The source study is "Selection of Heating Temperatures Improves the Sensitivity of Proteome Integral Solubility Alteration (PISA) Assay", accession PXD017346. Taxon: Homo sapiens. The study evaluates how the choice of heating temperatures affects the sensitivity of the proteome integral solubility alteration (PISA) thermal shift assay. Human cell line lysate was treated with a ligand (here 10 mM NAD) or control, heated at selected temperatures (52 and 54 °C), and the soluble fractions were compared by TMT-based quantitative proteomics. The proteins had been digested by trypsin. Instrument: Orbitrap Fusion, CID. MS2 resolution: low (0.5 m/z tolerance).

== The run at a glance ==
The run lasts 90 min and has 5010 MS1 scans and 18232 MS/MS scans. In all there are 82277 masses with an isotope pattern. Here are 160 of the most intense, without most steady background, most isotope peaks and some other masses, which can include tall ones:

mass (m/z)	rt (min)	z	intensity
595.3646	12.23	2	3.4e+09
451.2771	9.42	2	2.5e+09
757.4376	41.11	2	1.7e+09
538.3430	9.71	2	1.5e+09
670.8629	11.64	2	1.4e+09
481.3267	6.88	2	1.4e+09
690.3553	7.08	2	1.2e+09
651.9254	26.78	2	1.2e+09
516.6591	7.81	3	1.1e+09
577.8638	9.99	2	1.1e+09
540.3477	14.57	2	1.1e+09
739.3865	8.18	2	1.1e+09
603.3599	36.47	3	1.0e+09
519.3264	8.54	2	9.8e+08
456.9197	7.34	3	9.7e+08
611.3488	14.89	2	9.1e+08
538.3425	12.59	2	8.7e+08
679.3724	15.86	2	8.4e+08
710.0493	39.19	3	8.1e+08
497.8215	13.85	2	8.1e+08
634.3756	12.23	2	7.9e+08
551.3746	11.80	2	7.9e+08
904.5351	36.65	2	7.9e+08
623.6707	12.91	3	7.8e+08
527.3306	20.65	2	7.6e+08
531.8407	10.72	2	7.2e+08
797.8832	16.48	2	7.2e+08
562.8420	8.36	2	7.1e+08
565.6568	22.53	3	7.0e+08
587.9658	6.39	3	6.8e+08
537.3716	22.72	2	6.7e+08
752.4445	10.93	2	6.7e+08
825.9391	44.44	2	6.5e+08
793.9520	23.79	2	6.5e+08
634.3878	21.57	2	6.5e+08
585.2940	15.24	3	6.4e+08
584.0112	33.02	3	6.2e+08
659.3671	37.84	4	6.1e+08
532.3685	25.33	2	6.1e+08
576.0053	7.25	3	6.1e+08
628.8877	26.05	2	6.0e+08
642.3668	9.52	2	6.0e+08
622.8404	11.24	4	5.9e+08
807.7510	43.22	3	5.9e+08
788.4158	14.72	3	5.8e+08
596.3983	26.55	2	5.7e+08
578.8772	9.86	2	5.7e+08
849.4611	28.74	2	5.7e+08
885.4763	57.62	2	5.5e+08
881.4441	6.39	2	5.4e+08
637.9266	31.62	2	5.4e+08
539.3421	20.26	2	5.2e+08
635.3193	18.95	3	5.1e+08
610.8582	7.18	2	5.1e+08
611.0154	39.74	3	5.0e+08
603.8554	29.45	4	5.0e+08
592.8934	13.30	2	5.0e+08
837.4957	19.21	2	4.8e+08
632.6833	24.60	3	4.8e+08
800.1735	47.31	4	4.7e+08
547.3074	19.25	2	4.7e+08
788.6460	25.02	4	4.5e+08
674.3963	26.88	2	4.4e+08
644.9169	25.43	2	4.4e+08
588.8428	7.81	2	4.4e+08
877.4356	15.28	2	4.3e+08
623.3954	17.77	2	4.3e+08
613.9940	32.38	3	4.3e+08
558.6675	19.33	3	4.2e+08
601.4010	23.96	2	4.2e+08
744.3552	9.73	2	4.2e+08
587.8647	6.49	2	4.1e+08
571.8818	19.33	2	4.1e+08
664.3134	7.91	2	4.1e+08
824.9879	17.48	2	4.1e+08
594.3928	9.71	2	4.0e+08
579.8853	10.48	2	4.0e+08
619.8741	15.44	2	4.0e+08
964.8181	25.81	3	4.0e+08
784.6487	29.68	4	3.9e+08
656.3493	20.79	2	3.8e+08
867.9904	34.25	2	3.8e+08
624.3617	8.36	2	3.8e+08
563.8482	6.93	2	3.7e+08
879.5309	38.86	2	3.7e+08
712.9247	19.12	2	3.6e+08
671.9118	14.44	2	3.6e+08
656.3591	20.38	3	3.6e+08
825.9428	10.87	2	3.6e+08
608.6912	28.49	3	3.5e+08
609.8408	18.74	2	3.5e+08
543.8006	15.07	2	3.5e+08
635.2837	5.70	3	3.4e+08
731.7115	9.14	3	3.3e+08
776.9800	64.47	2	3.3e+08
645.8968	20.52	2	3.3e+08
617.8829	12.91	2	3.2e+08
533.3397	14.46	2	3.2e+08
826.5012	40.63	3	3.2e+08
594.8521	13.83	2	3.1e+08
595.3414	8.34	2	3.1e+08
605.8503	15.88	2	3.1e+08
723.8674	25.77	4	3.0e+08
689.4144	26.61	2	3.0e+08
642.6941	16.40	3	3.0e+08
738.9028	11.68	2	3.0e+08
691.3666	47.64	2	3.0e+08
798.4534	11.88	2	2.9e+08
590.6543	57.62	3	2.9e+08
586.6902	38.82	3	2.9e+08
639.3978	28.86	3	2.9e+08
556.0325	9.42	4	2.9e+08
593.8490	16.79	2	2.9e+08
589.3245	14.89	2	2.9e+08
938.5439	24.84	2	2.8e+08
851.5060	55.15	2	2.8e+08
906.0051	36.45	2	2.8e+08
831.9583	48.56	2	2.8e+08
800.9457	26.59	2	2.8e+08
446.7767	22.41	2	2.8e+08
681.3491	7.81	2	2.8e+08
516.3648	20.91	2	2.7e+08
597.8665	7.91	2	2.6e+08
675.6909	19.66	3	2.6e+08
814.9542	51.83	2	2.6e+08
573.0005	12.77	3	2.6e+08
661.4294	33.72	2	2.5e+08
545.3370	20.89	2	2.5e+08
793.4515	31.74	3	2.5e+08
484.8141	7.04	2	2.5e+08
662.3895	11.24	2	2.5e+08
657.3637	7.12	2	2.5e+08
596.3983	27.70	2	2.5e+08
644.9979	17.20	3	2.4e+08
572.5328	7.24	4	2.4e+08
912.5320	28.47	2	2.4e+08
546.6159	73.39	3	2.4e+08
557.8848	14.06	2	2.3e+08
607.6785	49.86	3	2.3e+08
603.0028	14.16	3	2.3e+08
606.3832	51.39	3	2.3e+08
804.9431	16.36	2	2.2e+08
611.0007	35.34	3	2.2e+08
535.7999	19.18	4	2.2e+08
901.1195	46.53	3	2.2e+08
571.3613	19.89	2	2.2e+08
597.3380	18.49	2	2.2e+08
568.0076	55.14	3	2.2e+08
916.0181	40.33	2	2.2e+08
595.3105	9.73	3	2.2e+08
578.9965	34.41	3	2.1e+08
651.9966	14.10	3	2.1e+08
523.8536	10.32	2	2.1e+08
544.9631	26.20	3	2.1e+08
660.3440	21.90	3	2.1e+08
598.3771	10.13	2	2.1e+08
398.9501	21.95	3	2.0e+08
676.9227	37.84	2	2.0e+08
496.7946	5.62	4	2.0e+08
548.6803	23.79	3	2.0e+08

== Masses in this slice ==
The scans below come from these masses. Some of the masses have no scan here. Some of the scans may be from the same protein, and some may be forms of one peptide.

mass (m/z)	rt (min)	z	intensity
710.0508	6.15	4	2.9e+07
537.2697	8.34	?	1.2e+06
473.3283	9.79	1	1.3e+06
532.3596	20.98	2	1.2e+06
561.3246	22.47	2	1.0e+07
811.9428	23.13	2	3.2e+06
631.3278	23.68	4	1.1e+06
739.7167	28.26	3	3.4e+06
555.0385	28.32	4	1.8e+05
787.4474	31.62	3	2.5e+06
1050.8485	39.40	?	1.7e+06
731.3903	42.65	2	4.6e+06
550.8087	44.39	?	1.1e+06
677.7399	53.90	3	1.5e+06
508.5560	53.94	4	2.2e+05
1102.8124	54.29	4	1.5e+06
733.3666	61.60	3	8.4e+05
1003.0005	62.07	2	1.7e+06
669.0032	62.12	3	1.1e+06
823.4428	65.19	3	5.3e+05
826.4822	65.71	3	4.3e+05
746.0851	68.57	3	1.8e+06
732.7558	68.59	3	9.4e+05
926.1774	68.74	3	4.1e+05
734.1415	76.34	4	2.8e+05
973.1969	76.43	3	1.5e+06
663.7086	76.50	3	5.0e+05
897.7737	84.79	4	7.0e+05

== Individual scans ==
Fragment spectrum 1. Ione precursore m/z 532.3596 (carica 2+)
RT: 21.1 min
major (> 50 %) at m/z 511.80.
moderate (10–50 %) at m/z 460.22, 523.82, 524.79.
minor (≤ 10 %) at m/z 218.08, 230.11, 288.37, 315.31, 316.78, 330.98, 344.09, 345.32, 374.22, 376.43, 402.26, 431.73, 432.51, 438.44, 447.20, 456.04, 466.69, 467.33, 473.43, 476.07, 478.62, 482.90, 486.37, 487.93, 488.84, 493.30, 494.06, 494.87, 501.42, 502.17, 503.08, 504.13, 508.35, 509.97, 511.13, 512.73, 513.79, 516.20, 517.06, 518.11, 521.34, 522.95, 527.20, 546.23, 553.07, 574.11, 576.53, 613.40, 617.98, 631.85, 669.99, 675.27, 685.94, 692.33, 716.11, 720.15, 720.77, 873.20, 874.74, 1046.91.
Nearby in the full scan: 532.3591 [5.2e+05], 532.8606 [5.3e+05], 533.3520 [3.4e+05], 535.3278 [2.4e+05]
Hits: unidentified

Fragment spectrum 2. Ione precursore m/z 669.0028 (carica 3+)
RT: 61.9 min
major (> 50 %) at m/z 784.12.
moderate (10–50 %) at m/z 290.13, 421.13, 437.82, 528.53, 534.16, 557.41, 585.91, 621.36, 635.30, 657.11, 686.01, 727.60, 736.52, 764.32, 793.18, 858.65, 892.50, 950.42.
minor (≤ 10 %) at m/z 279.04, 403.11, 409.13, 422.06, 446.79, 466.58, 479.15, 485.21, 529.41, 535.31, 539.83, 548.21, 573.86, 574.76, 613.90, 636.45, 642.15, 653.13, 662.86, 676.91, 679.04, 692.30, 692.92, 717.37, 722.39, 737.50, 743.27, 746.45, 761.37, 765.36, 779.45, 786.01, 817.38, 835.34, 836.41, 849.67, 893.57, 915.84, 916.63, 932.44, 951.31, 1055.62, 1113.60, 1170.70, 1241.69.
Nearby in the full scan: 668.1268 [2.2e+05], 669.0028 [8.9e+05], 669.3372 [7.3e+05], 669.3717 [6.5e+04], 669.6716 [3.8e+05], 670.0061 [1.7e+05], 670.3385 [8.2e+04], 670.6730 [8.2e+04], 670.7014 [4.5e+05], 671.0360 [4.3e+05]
Hits:
  [+229.1629]-WLYSLYDAETLMDR [99%]
Source protein: Protein cereblon (CRBN, Q96SW2)
Peak labels: b11-H2O^2+ (784.12); b11^2+ (793.18); b10^2+ (736.52); y3 (421.13); b12^2+ (858.65); b5 (892.50); b8^2+ (621.36); y5 (635.30); y4 (534.16); b10-H2O^2+ (727.60); y11^2+ (657.11); y6 (764.32); b6^2+ (528.53); b9^2+ (686.01); y8 (950.42); y2 (290.13); y9^2+ (557.41); b7^2+ (585.91); y7 (835.34); b4-H2O (761.37); b3 (692.30); b6 (1055.62); y7-H2O (817.38); b7 (1170.70); b4 (779.45); b5 13C (893.57); y5 13C (636.45); y8 13C (951.31); y9 (1113.60); y6 13C (765.36); y10^2+ (613.90); y3 13C (422.06); b8 (1241.69); y4 13C (535.31); y7 13C (836.41); y3-H2O (403.11)

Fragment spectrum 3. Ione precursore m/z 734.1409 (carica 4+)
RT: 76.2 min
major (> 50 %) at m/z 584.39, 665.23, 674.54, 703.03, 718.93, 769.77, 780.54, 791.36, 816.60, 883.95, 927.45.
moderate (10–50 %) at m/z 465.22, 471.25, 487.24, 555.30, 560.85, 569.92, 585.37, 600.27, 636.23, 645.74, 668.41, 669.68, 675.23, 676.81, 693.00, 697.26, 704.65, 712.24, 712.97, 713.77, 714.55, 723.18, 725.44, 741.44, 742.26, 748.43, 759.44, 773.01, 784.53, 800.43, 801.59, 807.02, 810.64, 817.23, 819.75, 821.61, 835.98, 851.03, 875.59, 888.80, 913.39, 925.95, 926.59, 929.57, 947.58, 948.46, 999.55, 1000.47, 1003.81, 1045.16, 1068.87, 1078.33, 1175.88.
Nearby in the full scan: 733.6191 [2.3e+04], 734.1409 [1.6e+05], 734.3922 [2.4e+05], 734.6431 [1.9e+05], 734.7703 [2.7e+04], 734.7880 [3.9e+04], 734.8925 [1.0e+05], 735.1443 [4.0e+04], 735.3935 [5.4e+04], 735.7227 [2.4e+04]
Hits:
  [+229.1629]-LQLPVFLQQMQNPESLSILTNPR plus a calcium ion in place of two protons (+37.947 Da), site not determined [90%]
Source protein: Ubiquilin-4 (UBQLN4, Q9NRR5)
Peak labels: b5 (780.54); b6 (927.45); b3 (584.39); y7 (800.43); y4 (487.24); y16^2+ (947.58); y14^2+ (819.75); y5 (600.27); y9 (1000.47); b2 (471.25); y17^2+ (1003.81); y20^2+ (1175.88); y8 (913.39); b3 13C (585.37)

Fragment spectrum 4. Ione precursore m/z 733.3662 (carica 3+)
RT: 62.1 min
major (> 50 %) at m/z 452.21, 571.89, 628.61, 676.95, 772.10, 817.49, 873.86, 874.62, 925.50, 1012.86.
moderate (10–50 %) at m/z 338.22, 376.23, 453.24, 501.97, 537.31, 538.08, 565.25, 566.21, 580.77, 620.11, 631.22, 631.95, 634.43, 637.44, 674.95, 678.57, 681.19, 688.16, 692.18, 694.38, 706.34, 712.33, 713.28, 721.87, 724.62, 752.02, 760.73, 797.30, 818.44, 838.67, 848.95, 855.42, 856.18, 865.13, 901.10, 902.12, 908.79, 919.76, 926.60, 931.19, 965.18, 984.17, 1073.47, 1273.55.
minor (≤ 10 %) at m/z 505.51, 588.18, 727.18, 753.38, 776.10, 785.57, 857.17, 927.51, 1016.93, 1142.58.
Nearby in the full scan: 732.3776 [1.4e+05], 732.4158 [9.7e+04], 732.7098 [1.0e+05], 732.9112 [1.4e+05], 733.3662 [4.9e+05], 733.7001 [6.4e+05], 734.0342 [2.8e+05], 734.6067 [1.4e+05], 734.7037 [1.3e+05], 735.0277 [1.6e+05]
Hits:
  [+229.1629]-FSDLYM[+15.9949]ASLSC[+57.0215]LLNYR [99%]
Source protein: 5'-nucleotidase domain-containing protein 2 (NT5DC2, Q9H857)
Peak labels: b9-H2O^2+ (628.61); y3 (452.21); b13^2+ (873.86); b12^2+ (817.49); b15^2+ (1012.86); b8-H2O^2+ (571.89); y7 (925.50); b10^2+ (681.19); y2 (338.22); b14^2+ (931.19); y4 (565.25); b6^2+ (501.97); b11-H2O^2+ (752.02); b9^2+ (637.44); y3 13C (453.24); y7 13C (926.60); y5 (678.57); b8^2+ (580.77); b5 (855.42); b7 (1073.47); b13-H2O^2+ (865.13); y4 13C (566.21); b8-H2O (1142.58)

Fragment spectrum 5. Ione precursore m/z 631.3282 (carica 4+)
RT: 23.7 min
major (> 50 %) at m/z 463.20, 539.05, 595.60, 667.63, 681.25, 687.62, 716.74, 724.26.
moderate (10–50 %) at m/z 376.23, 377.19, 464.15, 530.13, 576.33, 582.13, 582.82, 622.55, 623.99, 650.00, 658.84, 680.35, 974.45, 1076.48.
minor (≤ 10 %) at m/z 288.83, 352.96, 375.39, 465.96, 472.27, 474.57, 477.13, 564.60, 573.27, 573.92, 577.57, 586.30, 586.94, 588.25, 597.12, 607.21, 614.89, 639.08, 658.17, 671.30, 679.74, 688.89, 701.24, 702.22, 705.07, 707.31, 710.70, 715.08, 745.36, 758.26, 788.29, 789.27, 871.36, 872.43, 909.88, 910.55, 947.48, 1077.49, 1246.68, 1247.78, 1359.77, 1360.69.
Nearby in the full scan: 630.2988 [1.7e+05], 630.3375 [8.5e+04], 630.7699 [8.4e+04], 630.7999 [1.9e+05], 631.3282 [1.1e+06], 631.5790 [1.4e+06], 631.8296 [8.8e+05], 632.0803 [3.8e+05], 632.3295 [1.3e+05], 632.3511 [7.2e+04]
Hits:
  [+229.1629]-ELSGESDELGISQDEQLSK[+229.1629] [99%]
Source protein: SH3 domain-containing kinase-binding protein 1 (SH3KBP1, Q96B97)
Peak labels: y10^2+ (667.63); b9^2+ (595.60); b12^2+ or y11^2+ (724.26); y2 (463.20); y7^2+ or b8^2+ (539.05); b11^2+ (680.35); y1 (376.23); b16^2+ (974.45); b10^2+ (623.99); y8^2+ (582.13); y7 or b8 (1076.48); y10-NH3^2+ or y10-H2O^2+ (658.84); y2 13C (464.15); y3 (576.33); y1 13C (377.19); a4 (588.25); b11 (1359.77); b10-H2O^2+ (614.89); b5 (745.36); b11 13C (1360.69); b10 (1246.68); y9^2+ (639.08); b9-H2O^2+ (586.30); b10 13C (1247.78); b15^2+ (909.88); y3^2+ (288.83); b2 (472.27); b7 (947.48); b11-H2O^2+ (671.30)

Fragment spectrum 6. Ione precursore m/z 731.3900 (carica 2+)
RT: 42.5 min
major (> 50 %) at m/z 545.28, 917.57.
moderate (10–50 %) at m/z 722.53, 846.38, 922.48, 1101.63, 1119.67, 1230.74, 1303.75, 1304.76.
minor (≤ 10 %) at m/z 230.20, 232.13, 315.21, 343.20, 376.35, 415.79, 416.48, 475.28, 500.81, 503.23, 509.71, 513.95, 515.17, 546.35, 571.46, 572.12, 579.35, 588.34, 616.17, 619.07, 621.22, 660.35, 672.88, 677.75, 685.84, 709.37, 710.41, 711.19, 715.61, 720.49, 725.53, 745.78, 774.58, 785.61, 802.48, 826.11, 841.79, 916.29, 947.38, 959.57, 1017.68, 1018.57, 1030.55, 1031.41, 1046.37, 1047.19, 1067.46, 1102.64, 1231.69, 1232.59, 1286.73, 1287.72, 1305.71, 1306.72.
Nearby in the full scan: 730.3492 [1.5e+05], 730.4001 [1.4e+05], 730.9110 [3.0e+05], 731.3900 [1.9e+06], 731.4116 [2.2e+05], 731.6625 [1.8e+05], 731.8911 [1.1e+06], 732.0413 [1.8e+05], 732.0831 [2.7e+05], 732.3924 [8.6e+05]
Hits:
  [+229.1629]-LC[+57.0215]LWDLAEGR [99%]
Source protein: Guanine nucleotide-binding protein subunit beta-like protein 1 (GNB1L, Q9BYB4)
Peak labels: b5 (917.57); y5 (545.28); b8 (1230.74); y9 (1119.67); parent-H2O^2+ (722.53); b7 (1101.63); y7 (846.38); y2 (232.13); b1 or y3-H2O (343.20); b6 (1030.55); b2 (503.23); y6 (660.35); y8 (959.57); b4 (802.48); b9 (1287.72); y5 13C (546.35); b7 13C (1102.64); a3 (588.34); a1 (315.21); b8 13C (1231.69); b6 13C (1031.41); a2 (475.28)

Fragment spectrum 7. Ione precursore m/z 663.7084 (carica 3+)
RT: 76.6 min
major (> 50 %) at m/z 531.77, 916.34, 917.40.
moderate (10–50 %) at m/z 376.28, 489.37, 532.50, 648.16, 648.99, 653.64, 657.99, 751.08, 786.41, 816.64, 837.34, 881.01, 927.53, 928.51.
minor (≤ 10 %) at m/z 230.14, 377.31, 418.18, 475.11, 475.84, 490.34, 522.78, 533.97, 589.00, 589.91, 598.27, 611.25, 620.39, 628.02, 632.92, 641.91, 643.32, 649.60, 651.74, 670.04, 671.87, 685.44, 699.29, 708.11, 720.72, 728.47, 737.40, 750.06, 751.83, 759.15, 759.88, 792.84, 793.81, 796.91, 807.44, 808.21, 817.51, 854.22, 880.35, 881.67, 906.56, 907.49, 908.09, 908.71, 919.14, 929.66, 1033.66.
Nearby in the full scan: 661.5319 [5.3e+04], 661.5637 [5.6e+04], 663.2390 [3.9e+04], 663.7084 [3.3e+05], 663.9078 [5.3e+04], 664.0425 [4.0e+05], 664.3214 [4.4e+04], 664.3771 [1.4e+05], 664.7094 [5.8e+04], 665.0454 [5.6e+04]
Hits: none found

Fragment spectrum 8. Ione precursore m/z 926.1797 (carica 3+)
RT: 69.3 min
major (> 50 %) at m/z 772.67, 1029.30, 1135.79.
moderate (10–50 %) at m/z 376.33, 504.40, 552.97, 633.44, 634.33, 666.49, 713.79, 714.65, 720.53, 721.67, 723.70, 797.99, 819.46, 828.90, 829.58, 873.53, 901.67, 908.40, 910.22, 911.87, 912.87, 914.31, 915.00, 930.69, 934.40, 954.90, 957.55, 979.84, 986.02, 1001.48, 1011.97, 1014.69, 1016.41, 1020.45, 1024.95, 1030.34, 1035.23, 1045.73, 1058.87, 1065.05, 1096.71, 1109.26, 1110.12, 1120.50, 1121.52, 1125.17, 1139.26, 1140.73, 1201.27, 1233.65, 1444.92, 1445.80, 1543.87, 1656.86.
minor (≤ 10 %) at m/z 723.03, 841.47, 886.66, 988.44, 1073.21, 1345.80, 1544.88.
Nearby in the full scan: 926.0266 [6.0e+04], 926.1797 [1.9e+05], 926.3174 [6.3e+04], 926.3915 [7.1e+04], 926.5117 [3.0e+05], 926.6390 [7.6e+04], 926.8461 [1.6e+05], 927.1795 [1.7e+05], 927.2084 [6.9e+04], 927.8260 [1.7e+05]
Hits:
  [+229.1629]-PLLLAGYEDGSVVLWDVSEQK[+229.1629] [99%]
Source protein: Guanine nucleotide-binding protein subunit beta-like protein 1 (GNB1L, Q9BYB4)
Peak labels: b13^2+ (772.67); b17^2+ (1029.30); b14^2+ (828.90); y4 (720.53); y14-H2O^2+ (901.67); y7 (1120.50); y3 (633.44); y2 (504.40); y1 (376.33); y6 (934.40); b12 (1444.92); b16^2+ (979.84); b7 (957.55); b13 (1543.87); b20^2+ (1201.27); b14 (1656.86); b4 (666.49); b12 13C (1445.80); y7 13C (1121.52); y5 (819.46); y8 (1233.65); y4 13C (721.67); y3 13C (634.33); y16^2+ or b17-H2O^2+ (1020.45); b11 (1345.80); b12^2+ (723.03); b13 13C (1544.88)

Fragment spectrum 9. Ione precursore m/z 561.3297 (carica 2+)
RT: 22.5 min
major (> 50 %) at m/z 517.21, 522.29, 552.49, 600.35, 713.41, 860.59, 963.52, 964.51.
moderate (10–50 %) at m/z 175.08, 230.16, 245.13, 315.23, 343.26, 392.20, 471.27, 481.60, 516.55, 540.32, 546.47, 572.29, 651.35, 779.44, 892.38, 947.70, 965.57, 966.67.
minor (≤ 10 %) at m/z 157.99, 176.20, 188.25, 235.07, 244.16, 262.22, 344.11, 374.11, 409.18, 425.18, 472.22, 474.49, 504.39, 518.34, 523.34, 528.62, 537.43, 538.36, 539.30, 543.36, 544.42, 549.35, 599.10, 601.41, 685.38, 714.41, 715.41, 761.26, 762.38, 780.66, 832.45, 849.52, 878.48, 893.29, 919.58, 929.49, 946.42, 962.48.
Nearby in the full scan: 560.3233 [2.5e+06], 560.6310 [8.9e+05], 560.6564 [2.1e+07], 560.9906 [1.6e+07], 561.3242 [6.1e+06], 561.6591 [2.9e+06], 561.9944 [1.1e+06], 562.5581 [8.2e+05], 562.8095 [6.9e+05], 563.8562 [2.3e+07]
Hits:
  [+229.1629]-LQEIFSR [75%]
  [+229.1629]-LQELFSR [15%]
The I/L forms fit the peaks equally well.
Source protein: Lysine-specific demethylase 3B (KDM3B, Q7LBC6) (or a close relative)
Peak labels (best match): b3 (600.35); parent-H2O^2+ (552.49); y4 (522.29); b4 (713.41); b5 (860.59); y6 (779.44); b1 (343.26); b2 (471.27); y5 (651.35); a3 (572.29); y3-NH3 (392.20); a1 (315.23); y1 (175.08); y2-NH3 (245.13); y6-NH3 (762.38); b3 13C (601.41); b4 13C (714.41); y3 (409.18); y4 13C (523.34); b6-H2O (929.49); a6 (919.58); y2 (262.22); y4-H2O (504.39); b2 13C (472.22); y2-H2O (244.16)

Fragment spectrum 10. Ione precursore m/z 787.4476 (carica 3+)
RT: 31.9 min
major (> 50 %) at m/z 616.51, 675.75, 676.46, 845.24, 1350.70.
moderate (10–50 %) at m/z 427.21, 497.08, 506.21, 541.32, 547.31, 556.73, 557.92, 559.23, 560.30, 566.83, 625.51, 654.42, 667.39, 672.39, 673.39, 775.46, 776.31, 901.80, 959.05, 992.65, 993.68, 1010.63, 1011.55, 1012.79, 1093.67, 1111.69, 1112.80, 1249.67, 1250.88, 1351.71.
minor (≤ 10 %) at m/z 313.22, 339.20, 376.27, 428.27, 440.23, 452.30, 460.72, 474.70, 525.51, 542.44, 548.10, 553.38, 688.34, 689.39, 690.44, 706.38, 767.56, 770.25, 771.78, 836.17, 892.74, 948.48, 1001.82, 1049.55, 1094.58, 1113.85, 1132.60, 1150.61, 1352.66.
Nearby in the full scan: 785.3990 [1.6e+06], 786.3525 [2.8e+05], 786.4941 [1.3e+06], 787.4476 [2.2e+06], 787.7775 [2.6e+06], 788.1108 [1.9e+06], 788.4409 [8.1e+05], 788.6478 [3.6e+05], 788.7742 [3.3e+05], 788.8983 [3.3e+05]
Hits:
  [+229.1629]-LSGSNPYTTVTPQIINS[-18.0106]K[+229.1629] [90%]
Source protein: Alpha-actinin-4 (ACTN4, O43707)
Peak labels: b10-H2O^2+ (616.51); b14^2+ (845.24); b11 (1350.70); b11^2+ (675.75); y7^2+ (506.21); b15^2+ (901.80); b9-H2O^2+ (566.83); b10 (1249.67); y8^2+ (556.73); b11 13C (1351.71); y2-H2O (427.21); y7 (1010.63); y7-H2O (992.65); b10^2+ (625.51); y8 (1111.69); y8-H2O (1093.67); y3 (559.23); y4-H2O (654.42); y7-H2O 13C (993.68); y4 (672.39); y3-H2O (541.32); b5 (688.34); b8^2+ (525.51); y8-H2O 13C (1094.58); b8 (1049.55); b9-H2O (1132.60); y1 (376.27); b7 (948.48); b9 (1150.61); b15-H2O^2+ (892.74); y3-H2O 13C (542.44); b14-H2O^2+ (836.17); b5 13C (689.39)

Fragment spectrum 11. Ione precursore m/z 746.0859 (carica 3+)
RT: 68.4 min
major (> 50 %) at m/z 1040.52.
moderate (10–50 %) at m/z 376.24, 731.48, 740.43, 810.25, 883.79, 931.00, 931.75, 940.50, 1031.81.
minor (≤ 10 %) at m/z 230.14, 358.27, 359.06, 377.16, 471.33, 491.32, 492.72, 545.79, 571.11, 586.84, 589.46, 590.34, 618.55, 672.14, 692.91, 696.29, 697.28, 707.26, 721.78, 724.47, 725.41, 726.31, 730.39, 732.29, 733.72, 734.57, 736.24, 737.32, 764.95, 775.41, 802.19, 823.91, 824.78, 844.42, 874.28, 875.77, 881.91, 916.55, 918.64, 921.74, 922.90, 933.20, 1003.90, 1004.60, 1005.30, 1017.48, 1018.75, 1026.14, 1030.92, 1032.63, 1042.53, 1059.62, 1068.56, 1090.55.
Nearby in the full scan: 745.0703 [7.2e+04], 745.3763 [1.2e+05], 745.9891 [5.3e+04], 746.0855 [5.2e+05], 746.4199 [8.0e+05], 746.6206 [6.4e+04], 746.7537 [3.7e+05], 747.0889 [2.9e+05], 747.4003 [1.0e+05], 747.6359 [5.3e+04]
Hits: unknown

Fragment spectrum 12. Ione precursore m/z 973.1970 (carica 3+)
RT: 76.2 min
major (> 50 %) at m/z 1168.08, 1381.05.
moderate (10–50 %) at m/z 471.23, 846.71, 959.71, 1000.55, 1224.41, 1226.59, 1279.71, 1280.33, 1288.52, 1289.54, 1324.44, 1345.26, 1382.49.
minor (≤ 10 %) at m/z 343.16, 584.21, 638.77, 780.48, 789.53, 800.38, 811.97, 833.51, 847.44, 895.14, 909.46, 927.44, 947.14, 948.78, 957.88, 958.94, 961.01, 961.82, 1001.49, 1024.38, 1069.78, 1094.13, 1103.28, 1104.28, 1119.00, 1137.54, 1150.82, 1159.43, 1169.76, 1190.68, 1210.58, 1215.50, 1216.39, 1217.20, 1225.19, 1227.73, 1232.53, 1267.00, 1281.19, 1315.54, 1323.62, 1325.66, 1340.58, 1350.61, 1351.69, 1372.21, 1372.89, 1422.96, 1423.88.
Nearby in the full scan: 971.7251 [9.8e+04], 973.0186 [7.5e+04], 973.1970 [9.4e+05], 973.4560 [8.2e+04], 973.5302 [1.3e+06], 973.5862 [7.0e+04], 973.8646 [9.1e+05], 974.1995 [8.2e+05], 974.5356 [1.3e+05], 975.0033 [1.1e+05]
Hits: unidentified

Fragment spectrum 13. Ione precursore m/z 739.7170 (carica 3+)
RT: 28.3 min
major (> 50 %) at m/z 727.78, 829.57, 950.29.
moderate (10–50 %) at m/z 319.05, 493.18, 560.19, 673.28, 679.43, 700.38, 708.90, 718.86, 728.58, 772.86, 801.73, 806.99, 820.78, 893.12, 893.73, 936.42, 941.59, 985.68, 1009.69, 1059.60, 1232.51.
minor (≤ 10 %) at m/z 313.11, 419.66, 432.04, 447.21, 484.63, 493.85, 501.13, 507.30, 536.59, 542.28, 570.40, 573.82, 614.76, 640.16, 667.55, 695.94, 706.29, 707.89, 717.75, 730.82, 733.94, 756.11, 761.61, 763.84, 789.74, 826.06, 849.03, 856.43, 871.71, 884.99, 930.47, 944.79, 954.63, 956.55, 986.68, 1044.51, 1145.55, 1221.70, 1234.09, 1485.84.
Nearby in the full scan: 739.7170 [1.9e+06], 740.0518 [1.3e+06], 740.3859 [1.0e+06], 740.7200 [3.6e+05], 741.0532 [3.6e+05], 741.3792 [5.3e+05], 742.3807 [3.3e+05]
Hits:
  [+229.1629]-ASLLQNESTNEQLQIHY [99%]
Source protein: COP9 signalosome complex subunit 4 (COPS4, Q9BT78)
Peak labels: b13^2+ (829.57); b15^2+ (950.29); y4 (560.19); b11^2+ (708.90); y2 (319.05); y5 (673.28); b7^2+ (493.18); b14^2+ (893.73); y10 (1232.51); b16-H2O^2+ (1009.69); b12^2+ (772.86); y3 (432.04); y7 (930.47); y8 (1044.51); y4-H2O (542.28); b6 (856.43); b12-H2O^2+ (763.84); b3 (501.13); y9 (1145.55)

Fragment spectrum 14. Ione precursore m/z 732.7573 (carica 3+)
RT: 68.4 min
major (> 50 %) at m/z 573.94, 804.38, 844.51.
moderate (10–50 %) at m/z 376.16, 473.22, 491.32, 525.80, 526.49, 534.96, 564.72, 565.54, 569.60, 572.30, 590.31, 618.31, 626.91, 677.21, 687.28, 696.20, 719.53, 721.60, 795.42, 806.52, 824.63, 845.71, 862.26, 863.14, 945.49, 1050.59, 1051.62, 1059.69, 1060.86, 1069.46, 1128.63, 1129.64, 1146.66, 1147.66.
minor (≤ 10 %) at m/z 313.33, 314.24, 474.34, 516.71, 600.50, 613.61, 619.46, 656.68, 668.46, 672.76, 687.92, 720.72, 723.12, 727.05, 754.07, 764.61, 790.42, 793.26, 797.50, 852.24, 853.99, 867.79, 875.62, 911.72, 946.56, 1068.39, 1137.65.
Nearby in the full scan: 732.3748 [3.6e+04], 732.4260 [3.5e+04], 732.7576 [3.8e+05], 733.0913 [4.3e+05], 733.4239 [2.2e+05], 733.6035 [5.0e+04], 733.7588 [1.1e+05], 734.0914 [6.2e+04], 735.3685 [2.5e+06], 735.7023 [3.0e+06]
Hits: none found

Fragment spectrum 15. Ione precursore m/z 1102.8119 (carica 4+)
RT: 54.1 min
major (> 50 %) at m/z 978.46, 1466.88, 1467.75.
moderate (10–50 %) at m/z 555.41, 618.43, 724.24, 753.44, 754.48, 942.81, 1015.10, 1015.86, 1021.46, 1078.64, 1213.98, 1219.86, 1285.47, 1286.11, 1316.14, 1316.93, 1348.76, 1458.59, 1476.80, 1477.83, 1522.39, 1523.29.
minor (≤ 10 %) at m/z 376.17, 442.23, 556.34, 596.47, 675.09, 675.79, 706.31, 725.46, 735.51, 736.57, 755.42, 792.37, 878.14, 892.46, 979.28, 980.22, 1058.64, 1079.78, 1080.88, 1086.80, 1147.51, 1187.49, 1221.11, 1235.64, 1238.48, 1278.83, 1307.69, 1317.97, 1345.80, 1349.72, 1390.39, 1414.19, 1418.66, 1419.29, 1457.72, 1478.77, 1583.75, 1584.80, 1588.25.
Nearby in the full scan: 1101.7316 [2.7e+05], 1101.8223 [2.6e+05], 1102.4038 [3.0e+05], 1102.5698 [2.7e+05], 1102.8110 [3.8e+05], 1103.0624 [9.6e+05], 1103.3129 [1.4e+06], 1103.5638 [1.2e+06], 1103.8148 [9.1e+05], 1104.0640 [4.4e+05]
Hits:
  [+229.1629]-VLLPTPPC[+57.0215]GALQPGFPLQHDGERDPFTC[+57.0215]PGFASQDK[+229.1629] [90%]
Source protein: Death-inducer obliterator 1 (DIDO1, Q9BTC0)
Peak labels: y24^2+ (1466.88); y24^3+ (978.46); b5 (753.44); b3 (555.41); b12 (1476.80); y33^3+ (1285.47); b12 13C (1477.83); b10^2+ (618.43); b24^3+ (942.81); b5 13C (754.48); b11 (1348.76); y8 or y17^2+ (1078.64); y21^2+ (1316.14); b5-H2O (735.51); y1 (376.17); b10 (1235.64); b2 (442.23); y12 (1583.75); b11^2+ (675.09); y12 13C (1584.80); b11 13C (1349.72); y12^2+ (792.37); y18^2+ (1147.51); y4 (706.31); b3 13C (556.34); y24-H2O^2+ (1457.72); y9 (1238.48); y23^2+ (1418.66)

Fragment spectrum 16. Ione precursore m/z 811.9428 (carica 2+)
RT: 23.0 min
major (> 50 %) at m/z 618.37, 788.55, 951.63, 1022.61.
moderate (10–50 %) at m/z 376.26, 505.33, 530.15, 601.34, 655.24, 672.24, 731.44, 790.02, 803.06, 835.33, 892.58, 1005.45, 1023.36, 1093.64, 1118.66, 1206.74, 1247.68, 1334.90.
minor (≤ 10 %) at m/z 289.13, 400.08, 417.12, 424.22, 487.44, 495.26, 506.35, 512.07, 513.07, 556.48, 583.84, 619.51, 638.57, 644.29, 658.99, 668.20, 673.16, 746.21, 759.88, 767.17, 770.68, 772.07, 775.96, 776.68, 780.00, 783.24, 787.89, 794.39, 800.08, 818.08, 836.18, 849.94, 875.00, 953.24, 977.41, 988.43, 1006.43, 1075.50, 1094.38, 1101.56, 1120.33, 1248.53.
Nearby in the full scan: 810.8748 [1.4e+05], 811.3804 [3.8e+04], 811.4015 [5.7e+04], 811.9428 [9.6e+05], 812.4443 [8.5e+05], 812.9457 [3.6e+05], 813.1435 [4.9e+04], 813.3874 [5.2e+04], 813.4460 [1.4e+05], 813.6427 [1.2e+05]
Hits:
  C[+57.0215]QQLAAYGILEK[+229.1629] [99%]
Source protein: COP9 signalosome complex subunit 4 (COPS4, Q9BT78)
Peak labels: y5 (788.55); y6 (951.63); y3 (618.37); y7 (1022.61); y2 (505.33); b9 (1005.45); parent-H2O^2+ (803.06); y8 (1093.64); b7 (835.33); b10 (1118.66); b11 (1247.68); b6 (672.24); y1 (376.26); b5 or y3-NH3 (601.34); y4 (731.44); y10 (1334.90); b4 (530.15); b8 (892.58); y9 (1206.74); b6-NH3 (655.24); b3 (417.12); b9 13C (1006.43); b9-NH3 (988.43); b2 (289.13); b10-NH3 (1101.56); b7 13C (836.18); b6 13C (673.16); b3-NH3 (400.08); y2 13C (506.35); y3 13C (619.51); a6 (644.29); b11 13C (1248.53)

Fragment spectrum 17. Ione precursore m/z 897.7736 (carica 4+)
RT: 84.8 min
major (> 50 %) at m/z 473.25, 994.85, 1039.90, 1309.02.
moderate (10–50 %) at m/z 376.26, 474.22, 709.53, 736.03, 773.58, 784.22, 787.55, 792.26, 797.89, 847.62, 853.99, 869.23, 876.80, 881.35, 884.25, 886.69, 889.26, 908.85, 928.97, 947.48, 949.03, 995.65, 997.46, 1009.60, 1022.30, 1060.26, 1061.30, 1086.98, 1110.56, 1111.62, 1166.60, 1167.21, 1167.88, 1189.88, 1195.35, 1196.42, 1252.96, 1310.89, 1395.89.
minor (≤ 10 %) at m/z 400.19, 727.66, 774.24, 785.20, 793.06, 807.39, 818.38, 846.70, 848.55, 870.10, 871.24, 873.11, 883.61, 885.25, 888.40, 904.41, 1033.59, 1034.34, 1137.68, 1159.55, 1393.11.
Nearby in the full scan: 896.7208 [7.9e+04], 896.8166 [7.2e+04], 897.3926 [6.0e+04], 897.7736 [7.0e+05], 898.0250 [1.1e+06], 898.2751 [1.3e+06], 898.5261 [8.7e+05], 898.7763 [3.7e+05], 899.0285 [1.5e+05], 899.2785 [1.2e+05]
Hits:
  [+229.1629]-IEGLTAEFVNLEFLSLINVGLISVSNLPK[+229.1629] [90%]
Source protein: Acidic leucine-rich nuclear phosphoprotein 32 family member B (ANP32B, Q92688)
Peak labels: y2 (473.25); b16-H2O^2+ (994.85); y2 13C (474.22); b17^2+ (1060.26); y13^2+ (792.26); y5 (787.55); y17^2+ (1022.30); b20^2+ (1195.35); y1 (376.26); y6 (886.69); b19^2+ (1166.60); y16^2+ (949.03); y18^2+ (1086.98)

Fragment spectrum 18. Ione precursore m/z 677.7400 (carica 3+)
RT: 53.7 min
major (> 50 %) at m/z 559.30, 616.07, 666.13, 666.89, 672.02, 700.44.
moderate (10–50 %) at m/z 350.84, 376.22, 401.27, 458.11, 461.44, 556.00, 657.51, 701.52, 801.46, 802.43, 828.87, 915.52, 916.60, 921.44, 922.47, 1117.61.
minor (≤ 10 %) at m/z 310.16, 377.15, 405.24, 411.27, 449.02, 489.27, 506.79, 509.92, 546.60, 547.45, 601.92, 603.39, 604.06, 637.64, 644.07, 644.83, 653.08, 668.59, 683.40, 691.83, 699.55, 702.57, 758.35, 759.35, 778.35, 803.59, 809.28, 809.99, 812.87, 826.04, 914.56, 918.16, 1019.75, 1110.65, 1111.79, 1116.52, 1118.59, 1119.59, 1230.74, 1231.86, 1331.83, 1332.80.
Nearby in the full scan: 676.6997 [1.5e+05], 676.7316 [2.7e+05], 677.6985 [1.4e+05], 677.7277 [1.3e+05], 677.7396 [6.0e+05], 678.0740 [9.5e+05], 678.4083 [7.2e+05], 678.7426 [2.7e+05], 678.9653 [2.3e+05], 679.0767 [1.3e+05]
Hits:
  [+229.1629]-FPGINYPVLTPNLK[+229.1629] [99%]
Source protein: Hydroxymethylglutaryl-CoA lyase, mitochondrial (HMGCL, P35914)
Peak labels: b8^2+ (559.30); y4 (700.44); b10^2+ (666.13); parent-H2O^3+ (672.02); b9^2+ (616.07); y4^2+ (350.84); y4 13C (701.52); b10-H2O^2+ (657.51); y8^2+ (556.00); y5 (801.46); b6 (921.44); b8 (1117.61); b13^2+ (828.87); y5^2+ (401.27); y1 (376.22); b6^2+ (461.44); y6 (914.56); b5 (758.35); b8 13C (1118.59); b7^2+ (509.92); b10 (1331.83); b10 13C (1332.80); y2 (489.27); y8 (1110.65); y8 13C (1111.79); b9 (1230.74); b5 13C (759.35); y3 (603.39); y4-NH3 (683.40)

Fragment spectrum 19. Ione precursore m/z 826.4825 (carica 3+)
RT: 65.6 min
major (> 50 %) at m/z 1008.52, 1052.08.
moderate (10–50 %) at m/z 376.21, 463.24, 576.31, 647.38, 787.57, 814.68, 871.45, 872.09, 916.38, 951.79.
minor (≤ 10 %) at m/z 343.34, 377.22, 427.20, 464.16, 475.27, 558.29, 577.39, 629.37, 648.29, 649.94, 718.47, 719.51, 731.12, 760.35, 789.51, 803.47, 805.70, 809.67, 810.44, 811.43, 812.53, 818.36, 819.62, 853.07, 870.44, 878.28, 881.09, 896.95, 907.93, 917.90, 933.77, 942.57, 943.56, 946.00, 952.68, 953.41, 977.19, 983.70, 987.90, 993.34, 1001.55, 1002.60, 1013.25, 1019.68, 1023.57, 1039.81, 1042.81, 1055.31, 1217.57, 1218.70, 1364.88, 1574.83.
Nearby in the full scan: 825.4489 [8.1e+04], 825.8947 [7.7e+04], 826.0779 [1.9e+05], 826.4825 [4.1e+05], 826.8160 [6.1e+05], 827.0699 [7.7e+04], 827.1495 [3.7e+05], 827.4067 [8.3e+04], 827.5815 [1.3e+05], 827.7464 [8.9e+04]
Hits:
  [+229.1629]-LPEAQLSTVEYISVAALSK[+229.1629] [90%]
Source protein: Solute carrier family 25 member 32 (SLC25A32, Q9H2D1)
Peak labels: b18^2+ (1052.08); b17^2+ (1008.52); b15^2+ (916.38); b16^2+ (951.79); y1 (376.21); b12^2+ (787.57); y2 (463.24); b14-H2O^2+ (871.45); y3 (576.31); y4 (647.38); b11^2+ (731.12); y5 (718.47); y1 13C (377.22); y2 13C (464.16); y4 13C (648.29); y17^2+ (1019.68); y4-H2O (629.37); y3 13C (577.39); b16-H2O^2+ (942.57); y3-H2O (558.29); y5 13C (719.51); y16-H2O^2+ (946.00)

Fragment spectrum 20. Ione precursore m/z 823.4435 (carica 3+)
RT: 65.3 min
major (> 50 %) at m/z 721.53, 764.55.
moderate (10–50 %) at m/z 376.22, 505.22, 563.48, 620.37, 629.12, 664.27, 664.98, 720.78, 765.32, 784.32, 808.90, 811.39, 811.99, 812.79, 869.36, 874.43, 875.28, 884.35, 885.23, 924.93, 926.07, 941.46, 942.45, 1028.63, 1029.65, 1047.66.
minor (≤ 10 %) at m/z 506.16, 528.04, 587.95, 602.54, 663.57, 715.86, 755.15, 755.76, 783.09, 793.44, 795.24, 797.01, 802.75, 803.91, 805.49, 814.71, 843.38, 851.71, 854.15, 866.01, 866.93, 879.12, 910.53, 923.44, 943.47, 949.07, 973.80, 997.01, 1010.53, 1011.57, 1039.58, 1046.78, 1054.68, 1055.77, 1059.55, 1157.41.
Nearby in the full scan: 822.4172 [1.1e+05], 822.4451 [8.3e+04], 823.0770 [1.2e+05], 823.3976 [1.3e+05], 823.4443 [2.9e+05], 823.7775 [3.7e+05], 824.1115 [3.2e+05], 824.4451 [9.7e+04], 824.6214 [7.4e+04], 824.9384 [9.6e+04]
Hits:
  [+229.1629]-GDLNLNVVAMALSGYTDEK[+229.1629] [99%]
Source protein: GATOR2 complex protein MIOS (MIOS, Q9NXC5)
Peak labels: b13^2+ (764.55); b12^2+ (720.78); y6 (941.46); b16^2+ (924.93); b11^2+ (664.27); b10^2+ or b4 (629.12); b15^2+ (874.43); y7 (1028.63); y5 (884.35); y3 (620.37); b9^2+ (563.48); y6 13C (942.45); y2 (505.22); y1 (376.22); y7 13C (1029.65); y7-H2O (1010.53); b8 (1054.68); y7-H2O 13C (1011.57); y6-H2O (923.44)

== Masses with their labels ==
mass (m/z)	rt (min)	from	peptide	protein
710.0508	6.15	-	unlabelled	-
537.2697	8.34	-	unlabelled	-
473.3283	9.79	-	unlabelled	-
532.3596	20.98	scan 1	unlabelled	-
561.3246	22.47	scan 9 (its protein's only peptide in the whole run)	[+229.1629]-LQEIFSR (I or L uncertain)	KDM3B (or a close relative) (rests on one peptide)
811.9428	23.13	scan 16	C[+57.0215]QQLAAYGILEK[+229.1629]	COPS4
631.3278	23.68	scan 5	[+229.1629]-ELSGESDELGISQDEQLSK[+229.1629]	SH3KBP1
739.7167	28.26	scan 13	[+229.1629]-ASLLQNESTNEQLQIHY	COPS4
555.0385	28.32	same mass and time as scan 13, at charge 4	[+229.1629]-ASLLQNESTNEQLQIHY	COPS4
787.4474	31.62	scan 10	[+229.1629]-LSGSNPYTTVTPQIINS[-18.0106]K[+229.1629]	ACTN4
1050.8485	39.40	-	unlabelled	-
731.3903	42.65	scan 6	[+229.1629]-LC[+57.0215]LWDLAEGR	GNB1L
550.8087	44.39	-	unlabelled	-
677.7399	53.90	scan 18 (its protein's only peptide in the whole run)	[+229.1629]-FPGINYPVLTPNLK[+229.1629]	HMGCL (rests on one peptide)
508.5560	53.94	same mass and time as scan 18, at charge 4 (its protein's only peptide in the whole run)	[+229.1629]-FPGINYPVLTPNLK[+229.1629]	HMGCL (rests on one peptide)
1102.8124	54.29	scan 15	[+229.1629]-VLLPTPPC[+57.0215]GALQPGFPLQHDGERDPFTC[+57.0215]PGFASQDK[+229.1629]	DIDO1
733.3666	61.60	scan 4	[+229.1629]-FSDLYM[+15.9949]ASLSC[+57.0215]LLNYR	NT5DC2
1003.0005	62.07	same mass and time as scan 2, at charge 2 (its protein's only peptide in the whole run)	[+229.1629]-WLYSLYDAETLMDR	CRBN (rests on one peptide)
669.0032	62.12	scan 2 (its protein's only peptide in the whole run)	[+229.1629]-WLYSLYDAETLMDR	CRBN (rests on one peptide)
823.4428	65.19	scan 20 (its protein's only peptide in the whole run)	[+229.1629]-GDLNLNVVAMALSGYTDEK[+229.1629]	MIOS (rests on one peptide)
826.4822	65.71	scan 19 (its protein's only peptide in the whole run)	[+229.1629]-LPEAQLSTVEYISVAALSK[+229.1629]	SLC25A32 (rests on one peptide)
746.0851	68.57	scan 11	unlabelled	-
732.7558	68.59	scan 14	unlabelled	-
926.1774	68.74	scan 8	[+229.1629]-PLLLAGYEDGSVVLWDVSEQK[+229.1629]	GNB1L
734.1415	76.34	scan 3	[+229.1629]-LQLPVFLQQMQNPESLSILTNPR and a calcium ion in place of two protons (+37.947 Da), position not fixed by the fragments	UBQLN4
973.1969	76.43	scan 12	unlabelled	-
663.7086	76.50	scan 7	unlabelled	-
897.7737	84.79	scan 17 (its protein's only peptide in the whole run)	[+229.1629]-IEGLTAEFVNLEFLSLINVGLISVSNLPK[+229.1629]	ANP32B (rests on one peptide)

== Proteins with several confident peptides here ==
- Scans 6 and 8: 2 peptides of Guanine nucleotide-binding protein subunit beta-like protein 1 (GNB1L, Q9BYB4). These scans cover residues 92-101 and 179-199 of its 327 residues.
- Scans 13 and 16: 2 peptides of COP9 signalosome complex subunit 4 (COPS4, Q9BT78). These scans cover residues 171-187 and 255-266 of its 406 residues.